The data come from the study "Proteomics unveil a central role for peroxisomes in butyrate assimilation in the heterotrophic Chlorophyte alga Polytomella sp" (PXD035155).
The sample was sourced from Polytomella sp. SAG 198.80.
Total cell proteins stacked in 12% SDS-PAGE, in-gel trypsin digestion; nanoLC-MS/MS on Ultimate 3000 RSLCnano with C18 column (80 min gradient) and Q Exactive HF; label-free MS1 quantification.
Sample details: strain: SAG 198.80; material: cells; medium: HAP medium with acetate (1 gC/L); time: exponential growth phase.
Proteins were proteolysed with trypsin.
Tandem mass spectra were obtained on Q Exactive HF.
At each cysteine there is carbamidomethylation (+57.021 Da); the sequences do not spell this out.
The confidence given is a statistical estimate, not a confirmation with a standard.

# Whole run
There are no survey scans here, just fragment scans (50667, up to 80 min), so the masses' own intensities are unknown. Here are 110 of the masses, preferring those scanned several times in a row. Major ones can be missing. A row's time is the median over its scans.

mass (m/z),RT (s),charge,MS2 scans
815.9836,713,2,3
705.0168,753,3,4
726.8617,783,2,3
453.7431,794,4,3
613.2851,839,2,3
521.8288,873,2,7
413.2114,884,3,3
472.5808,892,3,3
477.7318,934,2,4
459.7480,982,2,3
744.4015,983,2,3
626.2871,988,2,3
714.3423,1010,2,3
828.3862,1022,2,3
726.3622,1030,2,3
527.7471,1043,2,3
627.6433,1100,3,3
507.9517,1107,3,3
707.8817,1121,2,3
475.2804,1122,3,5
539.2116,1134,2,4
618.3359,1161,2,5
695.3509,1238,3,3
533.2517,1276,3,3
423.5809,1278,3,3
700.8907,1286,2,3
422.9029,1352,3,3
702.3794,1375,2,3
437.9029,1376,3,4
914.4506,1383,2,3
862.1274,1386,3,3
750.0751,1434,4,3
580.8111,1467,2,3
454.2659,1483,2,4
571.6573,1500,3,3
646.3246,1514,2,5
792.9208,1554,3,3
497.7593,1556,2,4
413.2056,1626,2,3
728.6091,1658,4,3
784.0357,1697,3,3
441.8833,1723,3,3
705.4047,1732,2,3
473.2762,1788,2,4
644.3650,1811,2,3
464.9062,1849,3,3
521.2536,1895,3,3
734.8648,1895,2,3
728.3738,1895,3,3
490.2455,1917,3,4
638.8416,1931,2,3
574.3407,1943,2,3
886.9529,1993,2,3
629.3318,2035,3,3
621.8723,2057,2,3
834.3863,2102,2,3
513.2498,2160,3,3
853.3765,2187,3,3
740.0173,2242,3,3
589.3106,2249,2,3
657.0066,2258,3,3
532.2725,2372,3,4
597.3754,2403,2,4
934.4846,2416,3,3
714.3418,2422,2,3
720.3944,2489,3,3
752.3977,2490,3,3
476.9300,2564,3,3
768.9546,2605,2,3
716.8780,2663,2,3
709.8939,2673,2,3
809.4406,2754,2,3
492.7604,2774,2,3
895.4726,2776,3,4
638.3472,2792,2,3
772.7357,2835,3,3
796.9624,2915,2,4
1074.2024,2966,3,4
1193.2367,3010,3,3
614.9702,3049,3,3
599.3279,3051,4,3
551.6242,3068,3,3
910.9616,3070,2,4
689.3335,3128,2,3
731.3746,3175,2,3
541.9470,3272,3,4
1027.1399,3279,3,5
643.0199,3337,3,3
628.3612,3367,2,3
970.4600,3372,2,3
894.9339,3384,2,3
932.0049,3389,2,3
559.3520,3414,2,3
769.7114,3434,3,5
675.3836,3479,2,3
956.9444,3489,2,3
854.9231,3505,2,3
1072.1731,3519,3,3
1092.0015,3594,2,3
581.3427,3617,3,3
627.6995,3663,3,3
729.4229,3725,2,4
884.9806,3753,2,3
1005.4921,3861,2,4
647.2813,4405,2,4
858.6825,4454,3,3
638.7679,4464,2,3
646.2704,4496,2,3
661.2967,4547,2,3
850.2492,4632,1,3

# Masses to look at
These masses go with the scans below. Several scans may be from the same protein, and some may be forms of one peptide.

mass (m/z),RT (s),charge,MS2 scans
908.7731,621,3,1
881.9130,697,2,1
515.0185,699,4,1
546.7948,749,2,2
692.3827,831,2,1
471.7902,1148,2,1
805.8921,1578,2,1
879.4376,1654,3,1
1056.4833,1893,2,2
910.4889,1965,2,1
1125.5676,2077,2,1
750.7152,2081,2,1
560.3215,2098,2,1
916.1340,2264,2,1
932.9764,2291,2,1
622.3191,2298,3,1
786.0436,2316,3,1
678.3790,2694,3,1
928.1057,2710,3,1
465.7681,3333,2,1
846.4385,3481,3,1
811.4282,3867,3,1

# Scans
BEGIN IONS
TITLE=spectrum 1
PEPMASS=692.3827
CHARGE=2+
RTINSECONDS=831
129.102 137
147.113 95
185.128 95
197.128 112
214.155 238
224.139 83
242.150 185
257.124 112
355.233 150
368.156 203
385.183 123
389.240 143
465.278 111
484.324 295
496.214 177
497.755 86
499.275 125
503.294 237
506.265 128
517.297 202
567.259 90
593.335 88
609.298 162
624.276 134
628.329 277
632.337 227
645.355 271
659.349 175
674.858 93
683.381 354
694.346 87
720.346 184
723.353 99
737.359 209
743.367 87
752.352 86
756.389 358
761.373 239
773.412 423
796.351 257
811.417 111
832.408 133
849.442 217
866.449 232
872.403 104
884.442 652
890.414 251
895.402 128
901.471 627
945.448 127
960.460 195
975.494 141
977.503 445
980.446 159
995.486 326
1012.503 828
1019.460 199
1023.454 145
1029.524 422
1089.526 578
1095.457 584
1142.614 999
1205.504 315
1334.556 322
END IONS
Suggested sequence: QLLQQQQQLEK
Confidence: 99%
From: Uncharacterized protein (PPAR00522_LOCUS6737, A0A7S0UVJ7, Polytomella parva)
Fragment ions: y9 (1142.614), y8-NH3 (1012.503), y7-NH3 (884.442), y7 (901.471), y6 (773.412), y8 (1029.524), y6-NH3 (756.389), prec-H2O(2+) (683.381), y5-NH3 (628.329), y5 (645.355), a2 (214.155), y4 (517.297), b2 (242.150), b3 (355.233), y3 (389.240), y1-H2O (129.102), y8-H2O(2+) (506.265), internal-QQQ (385.183), internal-QQ (257.124), b4-H2O (465.278), y1 (147.113), b5-H2O (593.335), b2-H2O (224.139)
Further peaks fit a co-eluting peptide: EVEGAGDGVLCM[Oxidation]K, charge 2, m/z 690.81; its peaks: y4 (567.259), y6 (723.353), y8 (895.402), y10 (1023.454)

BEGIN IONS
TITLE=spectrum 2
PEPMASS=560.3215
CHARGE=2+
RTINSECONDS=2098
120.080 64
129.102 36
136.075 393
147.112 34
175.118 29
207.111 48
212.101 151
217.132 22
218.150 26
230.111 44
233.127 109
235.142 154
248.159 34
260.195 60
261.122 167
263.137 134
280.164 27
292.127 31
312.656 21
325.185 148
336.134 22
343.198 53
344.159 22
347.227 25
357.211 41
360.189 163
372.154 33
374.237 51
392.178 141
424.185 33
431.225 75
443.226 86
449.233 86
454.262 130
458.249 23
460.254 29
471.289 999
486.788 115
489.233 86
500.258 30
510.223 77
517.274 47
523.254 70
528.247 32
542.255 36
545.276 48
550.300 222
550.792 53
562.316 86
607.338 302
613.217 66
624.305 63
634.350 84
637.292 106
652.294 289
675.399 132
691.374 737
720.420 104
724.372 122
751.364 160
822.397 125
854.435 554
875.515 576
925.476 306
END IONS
Suggested sequence: FPSLLINSTK
Confidence: 90%
From: quinolinate synthase (PPAR00522_LOCUS19272, A0A7S0VII0, Polytomella parva)
Fragment ions: y8 (875.515), y6 (675.399), y9(2+) (486.788), y5 (562.316), y4 (449.233), y4-H2O (431.225), imm F (120.080), y1-H2O (129.102), y1 (147.112), y2 (248.159), a2 (217.132)
Further peaks fit a co-eluting peptide: YVEPYVAYGYPNLK, charge 3, m/z 559.28; its peaks: y2 (260.195), b2 (263.137), y3 (374.237), b3 (392.178), y4 (471.289), b4 (489.233), y5 (634.350), b5 (652.294), y6 (691.374), b6 (751.364), b7 (822.397), y7 (854.435), y8 (925.476)

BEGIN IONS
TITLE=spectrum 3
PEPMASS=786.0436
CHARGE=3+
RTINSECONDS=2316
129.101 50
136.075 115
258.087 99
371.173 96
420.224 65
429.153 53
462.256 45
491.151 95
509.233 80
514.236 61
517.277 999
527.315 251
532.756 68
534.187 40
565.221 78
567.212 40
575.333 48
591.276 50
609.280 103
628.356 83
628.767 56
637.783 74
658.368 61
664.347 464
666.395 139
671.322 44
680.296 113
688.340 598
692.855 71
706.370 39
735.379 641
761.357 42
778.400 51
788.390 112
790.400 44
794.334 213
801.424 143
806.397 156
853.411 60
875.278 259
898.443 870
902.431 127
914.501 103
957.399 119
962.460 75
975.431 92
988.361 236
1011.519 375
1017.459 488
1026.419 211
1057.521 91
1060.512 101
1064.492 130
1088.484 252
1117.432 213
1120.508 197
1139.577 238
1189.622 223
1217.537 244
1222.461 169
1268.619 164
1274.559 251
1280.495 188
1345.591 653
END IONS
Suggested sequence: KLEGVTCNDAEGALYAFPCIK
Confidence: 99%
From: alanine transaminase (PPAR00522_LOCUS7866, A0A7S0UTI2, Polytomella parva)
Fragment ions: y4 (517.277), y7 (898.443), b13 (1345.591), y6 (735.379), b9 (1017.459), y5 (664.347), y8 (1011.519), b10 (1088.484), b5 (527.315), b12 (1274.559), b11 (1217.537), y10 (1139.577), y11 (1268.619), b8 (902.431), imm Y (136.075), b7 (788.390), internal-PC (258.087), internal-PCI (371.173), internal-TCND (491.151), b6 (628.356), b9(2+) (509.233), b12(2+) (637.783), y3 (420.224), y1-H2O (129.101)
Further peaks fit a co-eluting peptide: HANDELNYCYYLIPCGNIK, charge 3, m/z 786.35; its peaks: b5 (567.212), b6 (680.296), y6 (688.340), b7 (794.334), y7 (801.424), y8 (914.501), b8 (957.399), b9 (1117.432), b10 (1280.495)

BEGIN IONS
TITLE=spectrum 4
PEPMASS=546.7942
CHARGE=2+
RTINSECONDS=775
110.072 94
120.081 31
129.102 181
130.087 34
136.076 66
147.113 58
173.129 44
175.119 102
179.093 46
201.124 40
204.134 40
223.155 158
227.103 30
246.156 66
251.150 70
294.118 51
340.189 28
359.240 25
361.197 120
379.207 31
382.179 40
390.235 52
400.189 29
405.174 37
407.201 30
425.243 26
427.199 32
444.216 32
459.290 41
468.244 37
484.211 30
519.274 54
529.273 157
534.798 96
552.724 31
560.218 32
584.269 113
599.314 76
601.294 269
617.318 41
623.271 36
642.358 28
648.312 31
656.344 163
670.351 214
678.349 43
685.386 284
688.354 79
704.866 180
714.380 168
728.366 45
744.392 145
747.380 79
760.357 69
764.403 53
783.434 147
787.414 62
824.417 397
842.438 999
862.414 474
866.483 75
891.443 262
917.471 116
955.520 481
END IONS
Suggested sequence: HIQLPEEAR
Confidence: 99%
From: Clp R domain-containing protein (PPAR00522_LOCUS14104, A0A7S0V3A7, Polytomella parva)
Fragment ions: y7 (842.438), y8 (955.520), y5 (601.294), y6 (714.380), a2 (223.155), b3-H2O (361.197), y5-NH3 (584.269), y1 (175.119), imm H (110.072), b2 (251.150), y2 (246.156), internal-QLPE (468.244), b3 (379.207), internal-PE (227.103), internal-LPE (340.189)

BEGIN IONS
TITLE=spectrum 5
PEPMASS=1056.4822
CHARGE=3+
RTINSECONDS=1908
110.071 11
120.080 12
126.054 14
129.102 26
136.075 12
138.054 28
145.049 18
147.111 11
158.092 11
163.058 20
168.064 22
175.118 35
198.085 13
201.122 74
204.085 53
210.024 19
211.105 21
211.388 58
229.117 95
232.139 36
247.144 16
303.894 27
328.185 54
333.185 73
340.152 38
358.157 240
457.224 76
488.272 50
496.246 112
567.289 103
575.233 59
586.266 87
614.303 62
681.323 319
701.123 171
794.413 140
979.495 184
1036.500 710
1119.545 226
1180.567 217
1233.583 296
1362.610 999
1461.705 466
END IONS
Suggested sequence: not identified

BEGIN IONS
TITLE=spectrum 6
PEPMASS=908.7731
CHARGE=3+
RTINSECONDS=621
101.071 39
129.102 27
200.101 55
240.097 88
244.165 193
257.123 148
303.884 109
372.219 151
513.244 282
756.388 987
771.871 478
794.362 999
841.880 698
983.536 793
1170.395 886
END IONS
Suggested sequence: NAQQASQQQSASQQQQQVQQQQPK
Confidence: 60%
From: Uncharacterized protein (PPAR00522_LOCUS6737, A0A7S0UVJ7, Polytomella parva), if the peptide is right
Fragment ions: y6 (756.388), y8 (983.536), b5 (513.244), y2 (244.165), y3 (372.219), internal-QQ (257.123), internal-AQ (200.101), imm Q (101.071), y1-H2O (129.102)

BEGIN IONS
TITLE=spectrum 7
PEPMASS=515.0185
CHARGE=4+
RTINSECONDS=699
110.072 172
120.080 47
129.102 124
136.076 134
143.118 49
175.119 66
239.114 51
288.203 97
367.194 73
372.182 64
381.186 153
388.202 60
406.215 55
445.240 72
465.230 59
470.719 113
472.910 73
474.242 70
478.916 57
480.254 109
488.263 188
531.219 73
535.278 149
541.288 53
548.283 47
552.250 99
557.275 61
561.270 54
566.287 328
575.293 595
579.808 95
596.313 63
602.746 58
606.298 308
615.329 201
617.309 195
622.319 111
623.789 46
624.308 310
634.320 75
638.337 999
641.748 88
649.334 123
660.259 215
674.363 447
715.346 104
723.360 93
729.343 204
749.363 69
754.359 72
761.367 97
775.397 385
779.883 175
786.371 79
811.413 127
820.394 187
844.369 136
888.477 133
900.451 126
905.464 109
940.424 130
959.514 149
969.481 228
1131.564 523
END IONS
Suggested sequence: LADAKDDVAAQALHPQHTR
Confidence: 99%
From: quinolinate synthase (PPAR00522_LOCUS19272, A0A7S0VII0, Polytomella parva)
Fragment ions: y5 (638.337), y6 (775.397), b7 (729.343), y11(2+) (615.329), y14(2+) (779.883), imm H (110.072), y9-H2O(2+) (535.278), y8 (959.514), y7 (888.477), y10(2+) (579.808), y1 (175.119), b6-H2O (596.313), y6(2+) (388.202), y4 (541.288)

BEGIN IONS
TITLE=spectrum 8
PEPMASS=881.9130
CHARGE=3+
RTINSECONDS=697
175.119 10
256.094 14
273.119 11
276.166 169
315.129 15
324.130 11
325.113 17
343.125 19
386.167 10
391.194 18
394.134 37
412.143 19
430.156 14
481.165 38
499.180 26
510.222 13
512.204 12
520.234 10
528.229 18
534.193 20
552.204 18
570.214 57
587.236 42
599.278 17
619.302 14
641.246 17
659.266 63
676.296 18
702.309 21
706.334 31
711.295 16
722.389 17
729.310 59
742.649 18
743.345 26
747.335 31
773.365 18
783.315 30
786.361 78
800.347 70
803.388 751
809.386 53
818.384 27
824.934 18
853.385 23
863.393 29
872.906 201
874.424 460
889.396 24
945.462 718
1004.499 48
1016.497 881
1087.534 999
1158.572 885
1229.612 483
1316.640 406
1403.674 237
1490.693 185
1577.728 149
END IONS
Suggested sequence: unknown
Several fragments fit a peptide of similar m/z: QGSSSSAAAAAAPSVEDTR, charge 2, m/z 881.91; its peaks: y1 (175.119), b3 (273.119), y2 (276.166), y3 (391.194), y4 (520.234), y5 (619.302), y6 (706.334), y7 (803.388), y8 (874.424), b11 (889.396), y9 (945.462), y10 (1016.497), y11 (1087.534), y12 (1158.572), y13 (1229.612), y14 (1316.640), y15 (1403.674)

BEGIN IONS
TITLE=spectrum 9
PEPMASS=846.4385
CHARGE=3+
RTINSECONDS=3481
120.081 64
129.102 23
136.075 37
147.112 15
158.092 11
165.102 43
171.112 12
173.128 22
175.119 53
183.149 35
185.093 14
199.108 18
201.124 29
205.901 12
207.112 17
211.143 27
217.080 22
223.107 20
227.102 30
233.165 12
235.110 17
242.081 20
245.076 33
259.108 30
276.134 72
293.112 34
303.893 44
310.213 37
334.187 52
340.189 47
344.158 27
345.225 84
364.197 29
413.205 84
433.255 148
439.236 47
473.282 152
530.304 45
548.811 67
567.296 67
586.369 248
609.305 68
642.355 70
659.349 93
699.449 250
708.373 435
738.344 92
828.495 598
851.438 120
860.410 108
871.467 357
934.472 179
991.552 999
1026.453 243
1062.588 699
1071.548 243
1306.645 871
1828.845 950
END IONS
Suggested sequence: FQPVHVPEPTVDEAYEILQGLR
Confidence: 99%
From: Clp R domain-containing protein (PPAR00522_LOCUS14104, A0A7S0V3A7, Polytomella parva)
Fragment ions: y8 (991.552), y11 (1306.645), y9 (1062.588), y7 (828.495), b6 (708.373), y6 (699.449), y5 (586.369), b8 (934.472), y4 (473.282), internal-PVHV (433.255), internal-PVHVPE (659.349), y3 (345.225), internal-PTVD (413.205), b2 (276.134), b5 (609.305), imm F (120.081), y1 (175.119), internal-PVH (334.187), internal-PVHVP (530.304), imm Y (136.075), internal-YE (293.112), internal-DE (245.076), b2-NH3 (259.108), internal-PE (227.102), internal-TV (201.124), internal-TV-CO (173.128), internal-DE-CO (217.080), internal-PT (199.108), internal-GL (171.112), y1-NH3 (158.092)

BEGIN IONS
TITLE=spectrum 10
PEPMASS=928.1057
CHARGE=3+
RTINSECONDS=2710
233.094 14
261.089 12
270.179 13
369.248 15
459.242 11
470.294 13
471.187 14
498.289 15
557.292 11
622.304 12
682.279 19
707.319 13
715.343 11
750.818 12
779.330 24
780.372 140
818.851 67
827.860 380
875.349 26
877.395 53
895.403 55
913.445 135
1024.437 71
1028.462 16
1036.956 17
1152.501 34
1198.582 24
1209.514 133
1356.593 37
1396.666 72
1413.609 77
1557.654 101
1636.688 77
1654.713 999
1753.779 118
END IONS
Suggested sequence: EMLDATGIVVVPGSGFGQEDGTYHFR
Confidence: 99%
From: alanine transaminase (PPAR00522_LOCUS7866, A0A7S0UTI2, Polytomella parva)
Fragment ions: y15 (1654.713), y15(2+) (827.860), y6 (780.372), y10 (1209.514), y16 (1753.779), y14 (1557.654), y12 (1413.609), y15-H2O (1636.688), y8 (1024.437), y15-H2O(2+) (818.851), y7 (895.403), y16(2+) (877.395), y11 (1356.593), y9 (1152.501), y14(2+) (779.330), internal-GIVV (369.248), a2 (233.094), b4-H2O (471.187), internal-GIV (270.179), b2 (261.089), y13(2+) (750.818), y4 (622.304), y3 (459.242)
Further peaks fit a co-eluting peptide: GMLEDLSSAPAGSVVLLHGCAHNPTGIDPTPEQWR, charge 4, m/z 928.95; its peaks: y5 (715.343), y7 (913.445), y10 (1198.582), y12 (1396.666)

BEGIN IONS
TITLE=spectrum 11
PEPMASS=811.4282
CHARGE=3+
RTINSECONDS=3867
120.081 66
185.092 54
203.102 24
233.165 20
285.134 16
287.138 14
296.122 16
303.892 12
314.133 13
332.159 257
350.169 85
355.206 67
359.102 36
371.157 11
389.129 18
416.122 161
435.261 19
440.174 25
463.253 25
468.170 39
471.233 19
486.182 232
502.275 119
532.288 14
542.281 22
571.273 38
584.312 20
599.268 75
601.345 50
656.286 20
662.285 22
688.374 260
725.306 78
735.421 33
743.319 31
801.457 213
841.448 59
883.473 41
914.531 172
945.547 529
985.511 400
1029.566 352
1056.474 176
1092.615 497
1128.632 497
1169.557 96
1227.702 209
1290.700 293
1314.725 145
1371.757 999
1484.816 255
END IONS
Suggested sequence: TTFLPSEGDIGSVVDLLSVFHAK
Confidence: 99%
From: alanine transaminase (PPAR00522_LOCUS7866, A0A7S0UTI2, Polytomella parva)
Fragment ions: y13 (1371.757), y10 (1128.632), y19(2+) (985.511), y9 (1029.566), y6 (688.374), b3-H2O (332.159), internal-PSEGD (486.182), y7 (801.457), y11 (1227.702), y12 (1314.725), y4 (502.275), b3 (350.169), internal-PSEGDI (599.268), y3 (355.206), imm F (120.081), b2-H2O (185.092), y5 (601.345), b4 (463.253), b2 (203.102), y5-NH3 (584.312), a4 (435.261), internal-SVFH (471.233), internal-SEGD (389.129), internal-FH (285.134), internal-PSE-H2O (296.122), internal-PSE (314.133), internal-PSEG (371.157)

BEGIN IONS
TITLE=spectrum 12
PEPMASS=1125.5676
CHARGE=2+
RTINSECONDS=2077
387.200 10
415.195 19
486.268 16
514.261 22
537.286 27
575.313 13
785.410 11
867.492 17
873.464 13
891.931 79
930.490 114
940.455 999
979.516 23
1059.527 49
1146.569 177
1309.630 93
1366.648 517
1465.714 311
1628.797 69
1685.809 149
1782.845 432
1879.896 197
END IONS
Suggested sequence: LIGSPPGYVGYSEGGQLTEAVR
Confidence: 99%
From: Clp R domain-containing protein (PPAR00522_LOCUS14104, A0A7S0V3A7, Polytomella parva)
Fragment ions: y18(2+) (940.455), y13 (1366.648), y17 (1782.845), y14 (1465.714), y18 (1879.896), y11 (1146.569), y16 (1685.809), y9 (930.490), y12 (1309.630), y17(2+) (891.931), y15 (1628.797), y10 (1059.527), internal-PPGYV (514.261), internal-PPGY (415.195), y8 (873.464), y5 (575.313), b8 (785.410)

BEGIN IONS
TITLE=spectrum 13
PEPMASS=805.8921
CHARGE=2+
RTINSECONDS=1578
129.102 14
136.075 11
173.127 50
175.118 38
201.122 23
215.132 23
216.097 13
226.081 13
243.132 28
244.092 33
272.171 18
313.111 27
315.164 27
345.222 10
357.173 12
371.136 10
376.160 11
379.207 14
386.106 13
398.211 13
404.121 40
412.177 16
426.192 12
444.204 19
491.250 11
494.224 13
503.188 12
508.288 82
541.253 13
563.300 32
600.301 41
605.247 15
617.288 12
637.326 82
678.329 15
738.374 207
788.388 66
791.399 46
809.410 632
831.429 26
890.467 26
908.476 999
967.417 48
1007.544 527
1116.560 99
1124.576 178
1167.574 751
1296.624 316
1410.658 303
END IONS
Suggested sequence: SINECVVATEYAVR
Confidence: 99%
From: alanine transaminase (PPAR00522_LOCUS7866, A0A7S0UTI2, Polytomella parva)
Fragment ions: y8 (908.476), y10 (1167.574), y7 (809.410), y9 (1007.544), y11 (1296.624), y12 (1410.658), y6 (738.374), y4 (508.288), y5 (637.326), a2 (173.127), y7-H2O (791.399), internal-NEC (404.121), y1 (175.118), internal-NE (244.092), b3 (315.164), y8-H2O (890.467), b2 (201.122), b4 (444.204), internal-NE-H2O (226.081), internal-NE-CO (216.097), b4-H2O (426.192), internal-NECV (503.188), internal-INE (357.173), imm Y (136.075), y3 (345.222)

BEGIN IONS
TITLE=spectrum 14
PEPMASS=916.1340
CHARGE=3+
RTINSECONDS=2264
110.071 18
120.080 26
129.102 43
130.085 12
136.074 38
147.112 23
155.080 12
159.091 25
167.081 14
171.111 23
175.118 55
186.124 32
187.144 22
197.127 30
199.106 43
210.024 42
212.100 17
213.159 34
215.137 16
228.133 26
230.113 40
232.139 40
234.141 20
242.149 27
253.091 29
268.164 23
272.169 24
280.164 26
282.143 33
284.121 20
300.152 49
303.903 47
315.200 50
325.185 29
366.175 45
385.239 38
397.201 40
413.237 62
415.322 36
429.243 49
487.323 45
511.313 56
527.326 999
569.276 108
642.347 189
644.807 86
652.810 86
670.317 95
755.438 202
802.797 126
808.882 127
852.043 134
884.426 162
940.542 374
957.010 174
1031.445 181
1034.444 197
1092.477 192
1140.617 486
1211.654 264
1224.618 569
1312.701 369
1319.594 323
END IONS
Suggested sequence: TPTLQEYGSNLTQTAAEGKLDPVVGR selected as M+1
Confidence: 70%
Also possible: TPTLQ[Deamidated]EYGSNLTQTAAEGKLDPVVGR (confidence 15%); TPTLQEYGSN[Deamidated]LTQTAAEGKLDPVVGR (confidence 10%)
Either deamidation, or the instrument picked a heavier isotope.
From: Clp R domain-containing protein (PPAR00522_LOCUS14104, A0A7S0V3A7, Polytomella parva)
Fragment ions, taking the likeliest candidate: y5 (527.326), y11 (1140.617), y9 (940.542), y13 (1312.701), y12 (1211.654), y7 (755.438), y6 (642.347), y19(2+) (957.010), b4 (413.237), y1 (175.118), b3 (300.152), b2 (199.106), internal-TQ (230.113), y2 (232.139), imm Y (136.074), a4 (385.239), b3-H2O (282.143), internal-GK (186.124), internal-PV (197.127), internal-LQ (242.149), internal-NL (228.133), a2 (171.111), internal-TL-CO (187.144), internal-TQ-H2O (212.100), internal-TL (215.137)

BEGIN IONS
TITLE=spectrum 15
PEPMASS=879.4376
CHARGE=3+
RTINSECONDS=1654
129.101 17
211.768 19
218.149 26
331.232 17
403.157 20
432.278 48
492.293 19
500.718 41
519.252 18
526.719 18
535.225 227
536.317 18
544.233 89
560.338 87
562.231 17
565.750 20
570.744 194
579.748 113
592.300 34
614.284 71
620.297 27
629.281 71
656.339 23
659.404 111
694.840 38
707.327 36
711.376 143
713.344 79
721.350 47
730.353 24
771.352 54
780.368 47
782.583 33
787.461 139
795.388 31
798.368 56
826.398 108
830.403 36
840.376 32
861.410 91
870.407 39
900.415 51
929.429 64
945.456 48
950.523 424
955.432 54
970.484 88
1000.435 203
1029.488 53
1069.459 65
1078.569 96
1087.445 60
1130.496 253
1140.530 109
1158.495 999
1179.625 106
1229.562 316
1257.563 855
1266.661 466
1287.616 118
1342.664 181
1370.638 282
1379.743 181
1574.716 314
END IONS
Suggested sequence: NDLRDPSSDSAVISTQYQVQTIAK
Confidence: 99%
From: quinolinate synthase (PPAR00522_LOCUS19272, A0A7S0VII0, Polytomella parva)
Fragment ions: b11 (1158.495), b12 (1257.563), y11 (1266.661), y8 (950.523), a12 (1229.562), b13 (1370.638), a11 (1130.496), b10-H2O(2+) (535.225), b9 (1000.435), b11-H2O(2+) (570.744), y12 (1379.743), y7 (787.461), b11(2+) (579.748), y6 (659.404), y10 (1179.625), y9 (1078.569), b10(2+) (544.233), y5 (560.338), b5 (614.284), b12(2+) (629.281), b10 (1087.445), b7 (798.368), b15-NH3(2+) (771.352), y4 (432.278), b9(2+) (500.718), y2 (218.149), internal-QYQV (519.252), y1-H2O (129.101), y3 (331.232)

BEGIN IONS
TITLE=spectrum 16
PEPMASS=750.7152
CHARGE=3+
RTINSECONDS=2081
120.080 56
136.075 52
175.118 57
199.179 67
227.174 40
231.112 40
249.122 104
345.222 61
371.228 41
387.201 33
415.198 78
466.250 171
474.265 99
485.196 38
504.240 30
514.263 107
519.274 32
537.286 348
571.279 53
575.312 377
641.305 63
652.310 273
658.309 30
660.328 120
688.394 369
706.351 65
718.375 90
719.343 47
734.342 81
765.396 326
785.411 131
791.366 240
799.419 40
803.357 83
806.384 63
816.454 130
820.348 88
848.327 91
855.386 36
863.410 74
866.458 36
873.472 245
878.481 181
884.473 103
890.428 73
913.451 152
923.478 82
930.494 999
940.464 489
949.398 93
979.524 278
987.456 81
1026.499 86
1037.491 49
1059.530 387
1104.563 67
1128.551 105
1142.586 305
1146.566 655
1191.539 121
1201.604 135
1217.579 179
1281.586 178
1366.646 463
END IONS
The same neutral mass as scan 12, at another charge and at about the same time. The peaks in common include that scan's b8, y5, y8, y9, y10, y11, y13 and y18(2+).
Suggested sequence: LIGSPPGYVGYSEGGQLTEAVR
Confidence: 99%
From: Clp R domain-containing protein (PPAR00522_LOCUS14104, A0A7S0V3A7, Polytomella parva)
Fragment ions: y9 (930.494), y11 (1146.566), y18(2+) (940.464), y13 (1366.646), y10 (1059.530), y5 (575.312), y6 (688.394), y8 (873.472), b8 (785.411), y7 (816.454), internal-PPGYV (514.263), y11-H2O (1128.551), b9 (884.473), y4 (474.265), internal-PPGY (415.198), b11 (1104.563), a2 (199.179), y15-NH3(2+) (806.384), y3 (345.222), y1 (175.118), internal-PPGYVG (571.279), imm Y (136.075), b4 (371.228), y7-NH3 (799.419), b2 (227.174)

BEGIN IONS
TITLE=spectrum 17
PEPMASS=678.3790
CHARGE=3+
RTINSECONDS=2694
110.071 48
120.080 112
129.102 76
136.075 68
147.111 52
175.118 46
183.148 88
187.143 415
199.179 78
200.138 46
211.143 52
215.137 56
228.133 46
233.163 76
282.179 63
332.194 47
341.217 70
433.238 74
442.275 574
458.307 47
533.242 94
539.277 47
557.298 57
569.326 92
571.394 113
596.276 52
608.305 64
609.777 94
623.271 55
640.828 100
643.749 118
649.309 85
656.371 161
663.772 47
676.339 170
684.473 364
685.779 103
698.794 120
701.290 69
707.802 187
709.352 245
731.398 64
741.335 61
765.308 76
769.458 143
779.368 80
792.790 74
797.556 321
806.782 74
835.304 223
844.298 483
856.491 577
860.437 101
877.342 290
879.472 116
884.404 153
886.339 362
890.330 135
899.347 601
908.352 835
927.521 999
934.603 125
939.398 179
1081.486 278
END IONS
Suggested sequence: QLGHNYVGTEHLLLGLLR
Confidence: 90%
From: Clp R domain-containing protein (PPAR00522_LOCUS14104, A0A7S0V3A7, Polytomella parva)
Fragment ions: y6 (684.473), y7 (797.556), y5 (571.394), b5-NH3 (533.242), b11-H2O(2+) (609.777), imm Y (136.075), imm H (110.071), y4 (458.307), y1 (175.118)
Further peaks fit a co-eluting peptide: FAPLASIVDPAVR, charge 2, m/z 678.38; its peaks: y4 (442.275), y5 (557.298), y6 (656.371), y9 (927.521)

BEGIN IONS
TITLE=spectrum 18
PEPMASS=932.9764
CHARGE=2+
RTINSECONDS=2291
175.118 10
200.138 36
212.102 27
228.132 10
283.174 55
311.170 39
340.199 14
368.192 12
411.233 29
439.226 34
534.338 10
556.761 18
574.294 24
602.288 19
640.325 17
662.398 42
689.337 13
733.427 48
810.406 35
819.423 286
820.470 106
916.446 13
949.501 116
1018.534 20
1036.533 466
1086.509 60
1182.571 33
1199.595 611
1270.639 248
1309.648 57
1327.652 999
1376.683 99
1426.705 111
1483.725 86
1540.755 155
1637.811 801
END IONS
Suggested sequence: NIPGGVGAYSESAGAFIVR
Confidence: 99%
From: alanine transaminase (PPAR00522_LOCUS7866, A0A7S0UTI2, Polytomella parva)
Fragment ions: y13 (1327.652), y17 (1637.811), y11 (1199.595), y10 (1036.533), y17(2+) (819.423), y12 (1270.639), y16 (1540.755), y9 (949.501), y14 (1426.705), y8 (820.470), y15 (1483.725), y13-H2O (1309.648), y7 (733.427), y6 (662.398), internal-PGGV (311.170), a2 (200.138), y17-H2O(2+) (810.406), b5 (439.226), y11-NH3 (1182.571), a5 (411.233), internal-PGG (212.102), y10-H2O (1018.534), b10 (916.446), internal-PGGVG (368.192), y1 (175.118), b2 (228.132), y4 (534.338)

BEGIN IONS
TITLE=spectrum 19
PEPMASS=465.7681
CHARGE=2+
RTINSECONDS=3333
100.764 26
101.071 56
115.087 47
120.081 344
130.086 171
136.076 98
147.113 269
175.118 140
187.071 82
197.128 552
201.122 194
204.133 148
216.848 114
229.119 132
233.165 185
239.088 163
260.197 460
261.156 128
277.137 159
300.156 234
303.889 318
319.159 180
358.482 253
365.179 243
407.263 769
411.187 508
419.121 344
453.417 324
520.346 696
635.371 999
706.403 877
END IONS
Suggested sequence: [Gln->pyro-Glu]-QIADIFLK
Confidence: 99%
From: Clp R domain-containing protein (PPAR00522_LOCUS14104, A0A7S0V3A7, Polytomella parva)
Fragment ions: y5 (635.371), y6 (706.403), y3 (407.263), y4 (520.346), a2 (197.128), b4 (411.187), y2 (260.197), imm F (120.081), y1 (147.113), internal-IAD (300.156), internal-DI-CO (201.122), internal-IF-CO (233.165), y1-NH3 (130.086), internal-DI (229.119), internal-IF (261.156), internal-AD (187.071), imm Q (101.071)

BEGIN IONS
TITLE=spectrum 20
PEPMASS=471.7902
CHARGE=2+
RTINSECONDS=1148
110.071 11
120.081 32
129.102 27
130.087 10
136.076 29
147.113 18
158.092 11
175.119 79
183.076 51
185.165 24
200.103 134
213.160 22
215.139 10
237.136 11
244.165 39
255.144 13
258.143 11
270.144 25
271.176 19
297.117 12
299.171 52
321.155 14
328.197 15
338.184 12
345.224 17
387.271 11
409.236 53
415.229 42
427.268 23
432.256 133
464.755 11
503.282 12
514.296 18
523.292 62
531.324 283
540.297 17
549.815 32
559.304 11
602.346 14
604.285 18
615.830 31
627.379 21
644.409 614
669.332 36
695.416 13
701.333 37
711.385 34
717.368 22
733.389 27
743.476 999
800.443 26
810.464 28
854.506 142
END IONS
Suggested sequence: AQVLVSGLR
Confidence: 99%
From: alanine transaminase (PPAR00522_LOCUS7866, A0A7S0UTI2, Polytomella parva)
Fragment ions: y7 (743.476), y6 (644.409), y5 (531.324), y8-NH3 (854.506), b2 (200.103), y4 (432.256), y1 (175.119), b3 (299.171), b2-NH3 (183.076), y4-NH3 (415.229), internal-VL-CO (185.165), y8-H2O(2+) (427.268), internal-VL (213.160), y6-NH3 (627.379), a3 (271.176), y5-NH3 (514.296), y3 (345.224), y3-NH3 (328.197), y1-NH3 (158.092), internal-SGL (258.143)

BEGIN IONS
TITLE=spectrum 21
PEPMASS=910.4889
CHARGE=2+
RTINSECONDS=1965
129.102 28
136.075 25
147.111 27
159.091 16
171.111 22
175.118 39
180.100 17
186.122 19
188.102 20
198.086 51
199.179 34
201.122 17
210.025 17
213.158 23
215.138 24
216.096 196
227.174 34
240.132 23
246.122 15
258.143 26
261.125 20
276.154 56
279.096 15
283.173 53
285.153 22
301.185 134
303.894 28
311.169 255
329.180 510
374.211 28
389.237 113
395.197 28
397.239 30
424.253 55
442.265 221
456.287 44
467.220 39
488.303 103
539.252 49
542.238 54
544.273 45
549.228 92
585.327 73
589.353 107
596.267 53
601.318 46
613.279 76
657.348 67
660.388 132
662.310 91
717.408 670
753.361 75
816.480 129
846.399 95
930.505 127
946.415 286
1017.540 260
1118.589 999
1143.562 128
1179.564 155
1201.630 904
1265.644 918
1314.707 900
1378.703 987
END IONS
Suggested sequence: NTLIIM[Oxidation]TSNVGATVIEK
Confidence: 99%
From: Clp R domain-containing protein (PPAR00522_LOCUS14104, A0A7S0V3A7, Polytomella parva)
Fragment ions: y11 (1118.589), y13 (1378.703), y12 (1265.644), y12-CH4SO (1201.630), y7 (717.408), b3 (329.180), y10 (1017.540), b3-H2O (311.169), b4 (442.265), b2 (216.096), a3 (301.185), y6 (660.388), y8 (816.480), b11-NH3 (1143.562), y3 (389.237), y5 (589.353), y4 (488.303), y2 (276.154), b4-H2O (424.253), b2-H2O (198.086), internal-LI (227.174), internal-LI-CO (199.179), y1-H2O (129.102), internal-IIM[Oxidation] (374.211), y1 (147.111), y2-H2O (258.143), internal-TL (215.138), internal-VI (213.158), a2 (188.102), internal-IM[Oxidation] (261.125), internal-TV (201.122)

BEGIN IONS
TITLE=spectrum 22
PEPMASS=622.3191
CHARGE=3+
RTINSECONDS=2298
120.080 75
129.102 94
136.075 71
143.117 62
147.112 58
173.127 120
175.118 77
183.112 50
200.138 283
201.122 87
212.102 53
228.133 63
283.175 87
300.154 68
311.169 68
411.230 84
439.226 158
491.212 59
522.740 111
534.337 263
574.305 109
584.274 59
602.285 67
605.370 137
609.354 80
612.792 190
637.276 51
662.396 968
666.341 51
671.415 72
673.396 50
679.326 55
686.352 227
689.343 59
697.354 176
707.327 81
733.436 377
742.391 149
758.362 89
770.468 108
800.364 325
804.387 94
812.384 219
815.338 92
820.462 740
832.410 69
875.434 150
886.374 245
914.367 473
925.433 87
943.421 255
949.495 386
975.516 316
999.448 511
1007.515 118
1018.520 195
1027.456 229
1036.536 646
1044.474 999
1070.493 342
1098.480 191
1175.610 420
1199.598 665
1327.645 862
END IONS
The same neutral mass as scan 18, at another charge and at about the same time. Recurring here: scan 18's y4, y6, y7, y8, y9, y10, y11 and y13.
Suggested sequence: NIPGGVGAYSESAGAFIVR
Confidence: 99%
From: alanine transaminase (PPAR00522_LOCUS7866, A0A7S0UTI2, Polytomella parva)
Fragment ions: y6 (662.396), y13 (1327.645), y8 (820.462), y11 (1199.598), y10 (1036.536), y9 (949.495), y7 (733.436), a2 (200.138), y4 (534.337), b9-NH3 (812.384), y10-H2O (1018.520), b5 (439.226), y5 (605.370), a5 (411.230), y1 (175.118), imm F (120.080), imm Y (136.075), internal-PGGV (311.169), b2 (228.133), internal-PGG (212.102)

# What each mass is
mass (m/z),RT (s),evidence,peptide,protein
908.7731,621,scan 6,NAQQASQQQSASQQQQQVQQQQPK (uncertain),"Uncharacterized protein (A0A7S0UVJ7), if the peptide is right"
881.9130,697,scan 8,unknown,-
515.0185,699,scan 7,LADAKDDVAAQALHPQHTR,quinolinate synthase (A0A7S0VII0)
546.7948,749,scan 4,HIQLPEEAR,Clp R domain-containing protein (A0A7S0V3A7)
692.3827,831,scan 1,QLLQQQQQLEK,Uncharacterized protein (A0A7S0UVJ7)
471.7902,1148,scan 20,AQVLVSGLR,alanine transaminase (A0A7S0UTI2)
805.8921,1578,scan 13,SINECVVATEYAVR,alanine transaminase (A0A7S0UTI2)
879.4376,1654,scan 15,NDLRDPSSDSAVISTQYQVQTIAK,quinolinate synthase (A0A7S0VII0)
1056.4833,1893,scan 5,unknown,-
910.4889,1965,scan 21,NTLIIM[Oxidation]TSNVGATVIEK,Clp R domain-containing protein (A0A7S0V3A7)
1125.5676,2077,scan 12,LIGSPPGYVGYSEGGQLTEAVR,Clp R domain-containing protein (A0A7S0V3A7)
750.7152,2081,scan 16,LIGSPPGYVGYSEGGQLTEAVR,Clp R domain-containing protein (A0A7S0V3A7)
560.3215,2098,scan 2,FPSLLINSTK,quinolinate synthase (A0A7S0VII0)
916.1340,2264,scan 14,TPTLQEYGSNLTQTAAEGKLDPVVGR selected as M+1 (uncertain),Clp R domain-containing protein (A0A7S0V3A7)
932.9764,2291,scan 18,NIPGGVGAYSESAGAFIVR,alanine transaminase (A0A7S0UTI2)
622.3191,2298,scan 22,NIPGGVGAYSESAGAFIVR,alanine transaminase (A0A7S0UTI2)
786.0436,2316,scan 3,KLEGVTCNDAEGALYAFPCIK,alanine transaminase (A0A7S0UTI2)
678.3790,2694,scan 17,QLGHNYVGTEHLLLGLLR,Clp R domain-containing protein (A0A7S0V3A7)
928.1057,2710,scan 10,EMLDATGIVVVPGSGFGQEDGTYHFR,alanine transaminase (A0A7S0UTI2)
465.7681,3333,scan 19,[Gln->pyro-Glu]-QIADIFLK,Clp R domain-containing protein (A0A7S0V3A7)
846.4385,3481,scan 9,FQPVHVPEPTVDEAYEILQGLR,Clp R domain-containing protein (A0A7S0V3A7)
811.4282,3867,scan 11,TTFLPSEGDIGSVVDLLSVFHAK,alanine transaminase (A0A7S0UTI2)

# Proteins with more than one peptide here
- Scans 2, 7 and 15: 3 peptides of quinolinate synthase (PPAR00522_LOCUS19272, A0A7S0VII0, Polytomella parva). These scans cover residues 52-75, 222-231 and 475-493 of its 808 residues.
- Scans 3, 10, 11, 13, 18, 20 and 22: 6 peptides of alanine transaminase (PPAR00522_LOCUS7866, A0A7S0UTI2, Polytomella parva). These scans cover residues 83-96, 179-197, 450-479 and 502-550 of its 558 residues.
- Scans 4, 9, 12, 14, 16, 17, 19 and 21: 7 peptides of Clp R domain-containing protein (PPAR00522_LOCUS14104, A0A7S0V3A7, Polytomella parva). These scans cover residues 124-141, 196-221, 370-391, 442-450, 629-650, 694-710 and 770-777 of its 872 residues.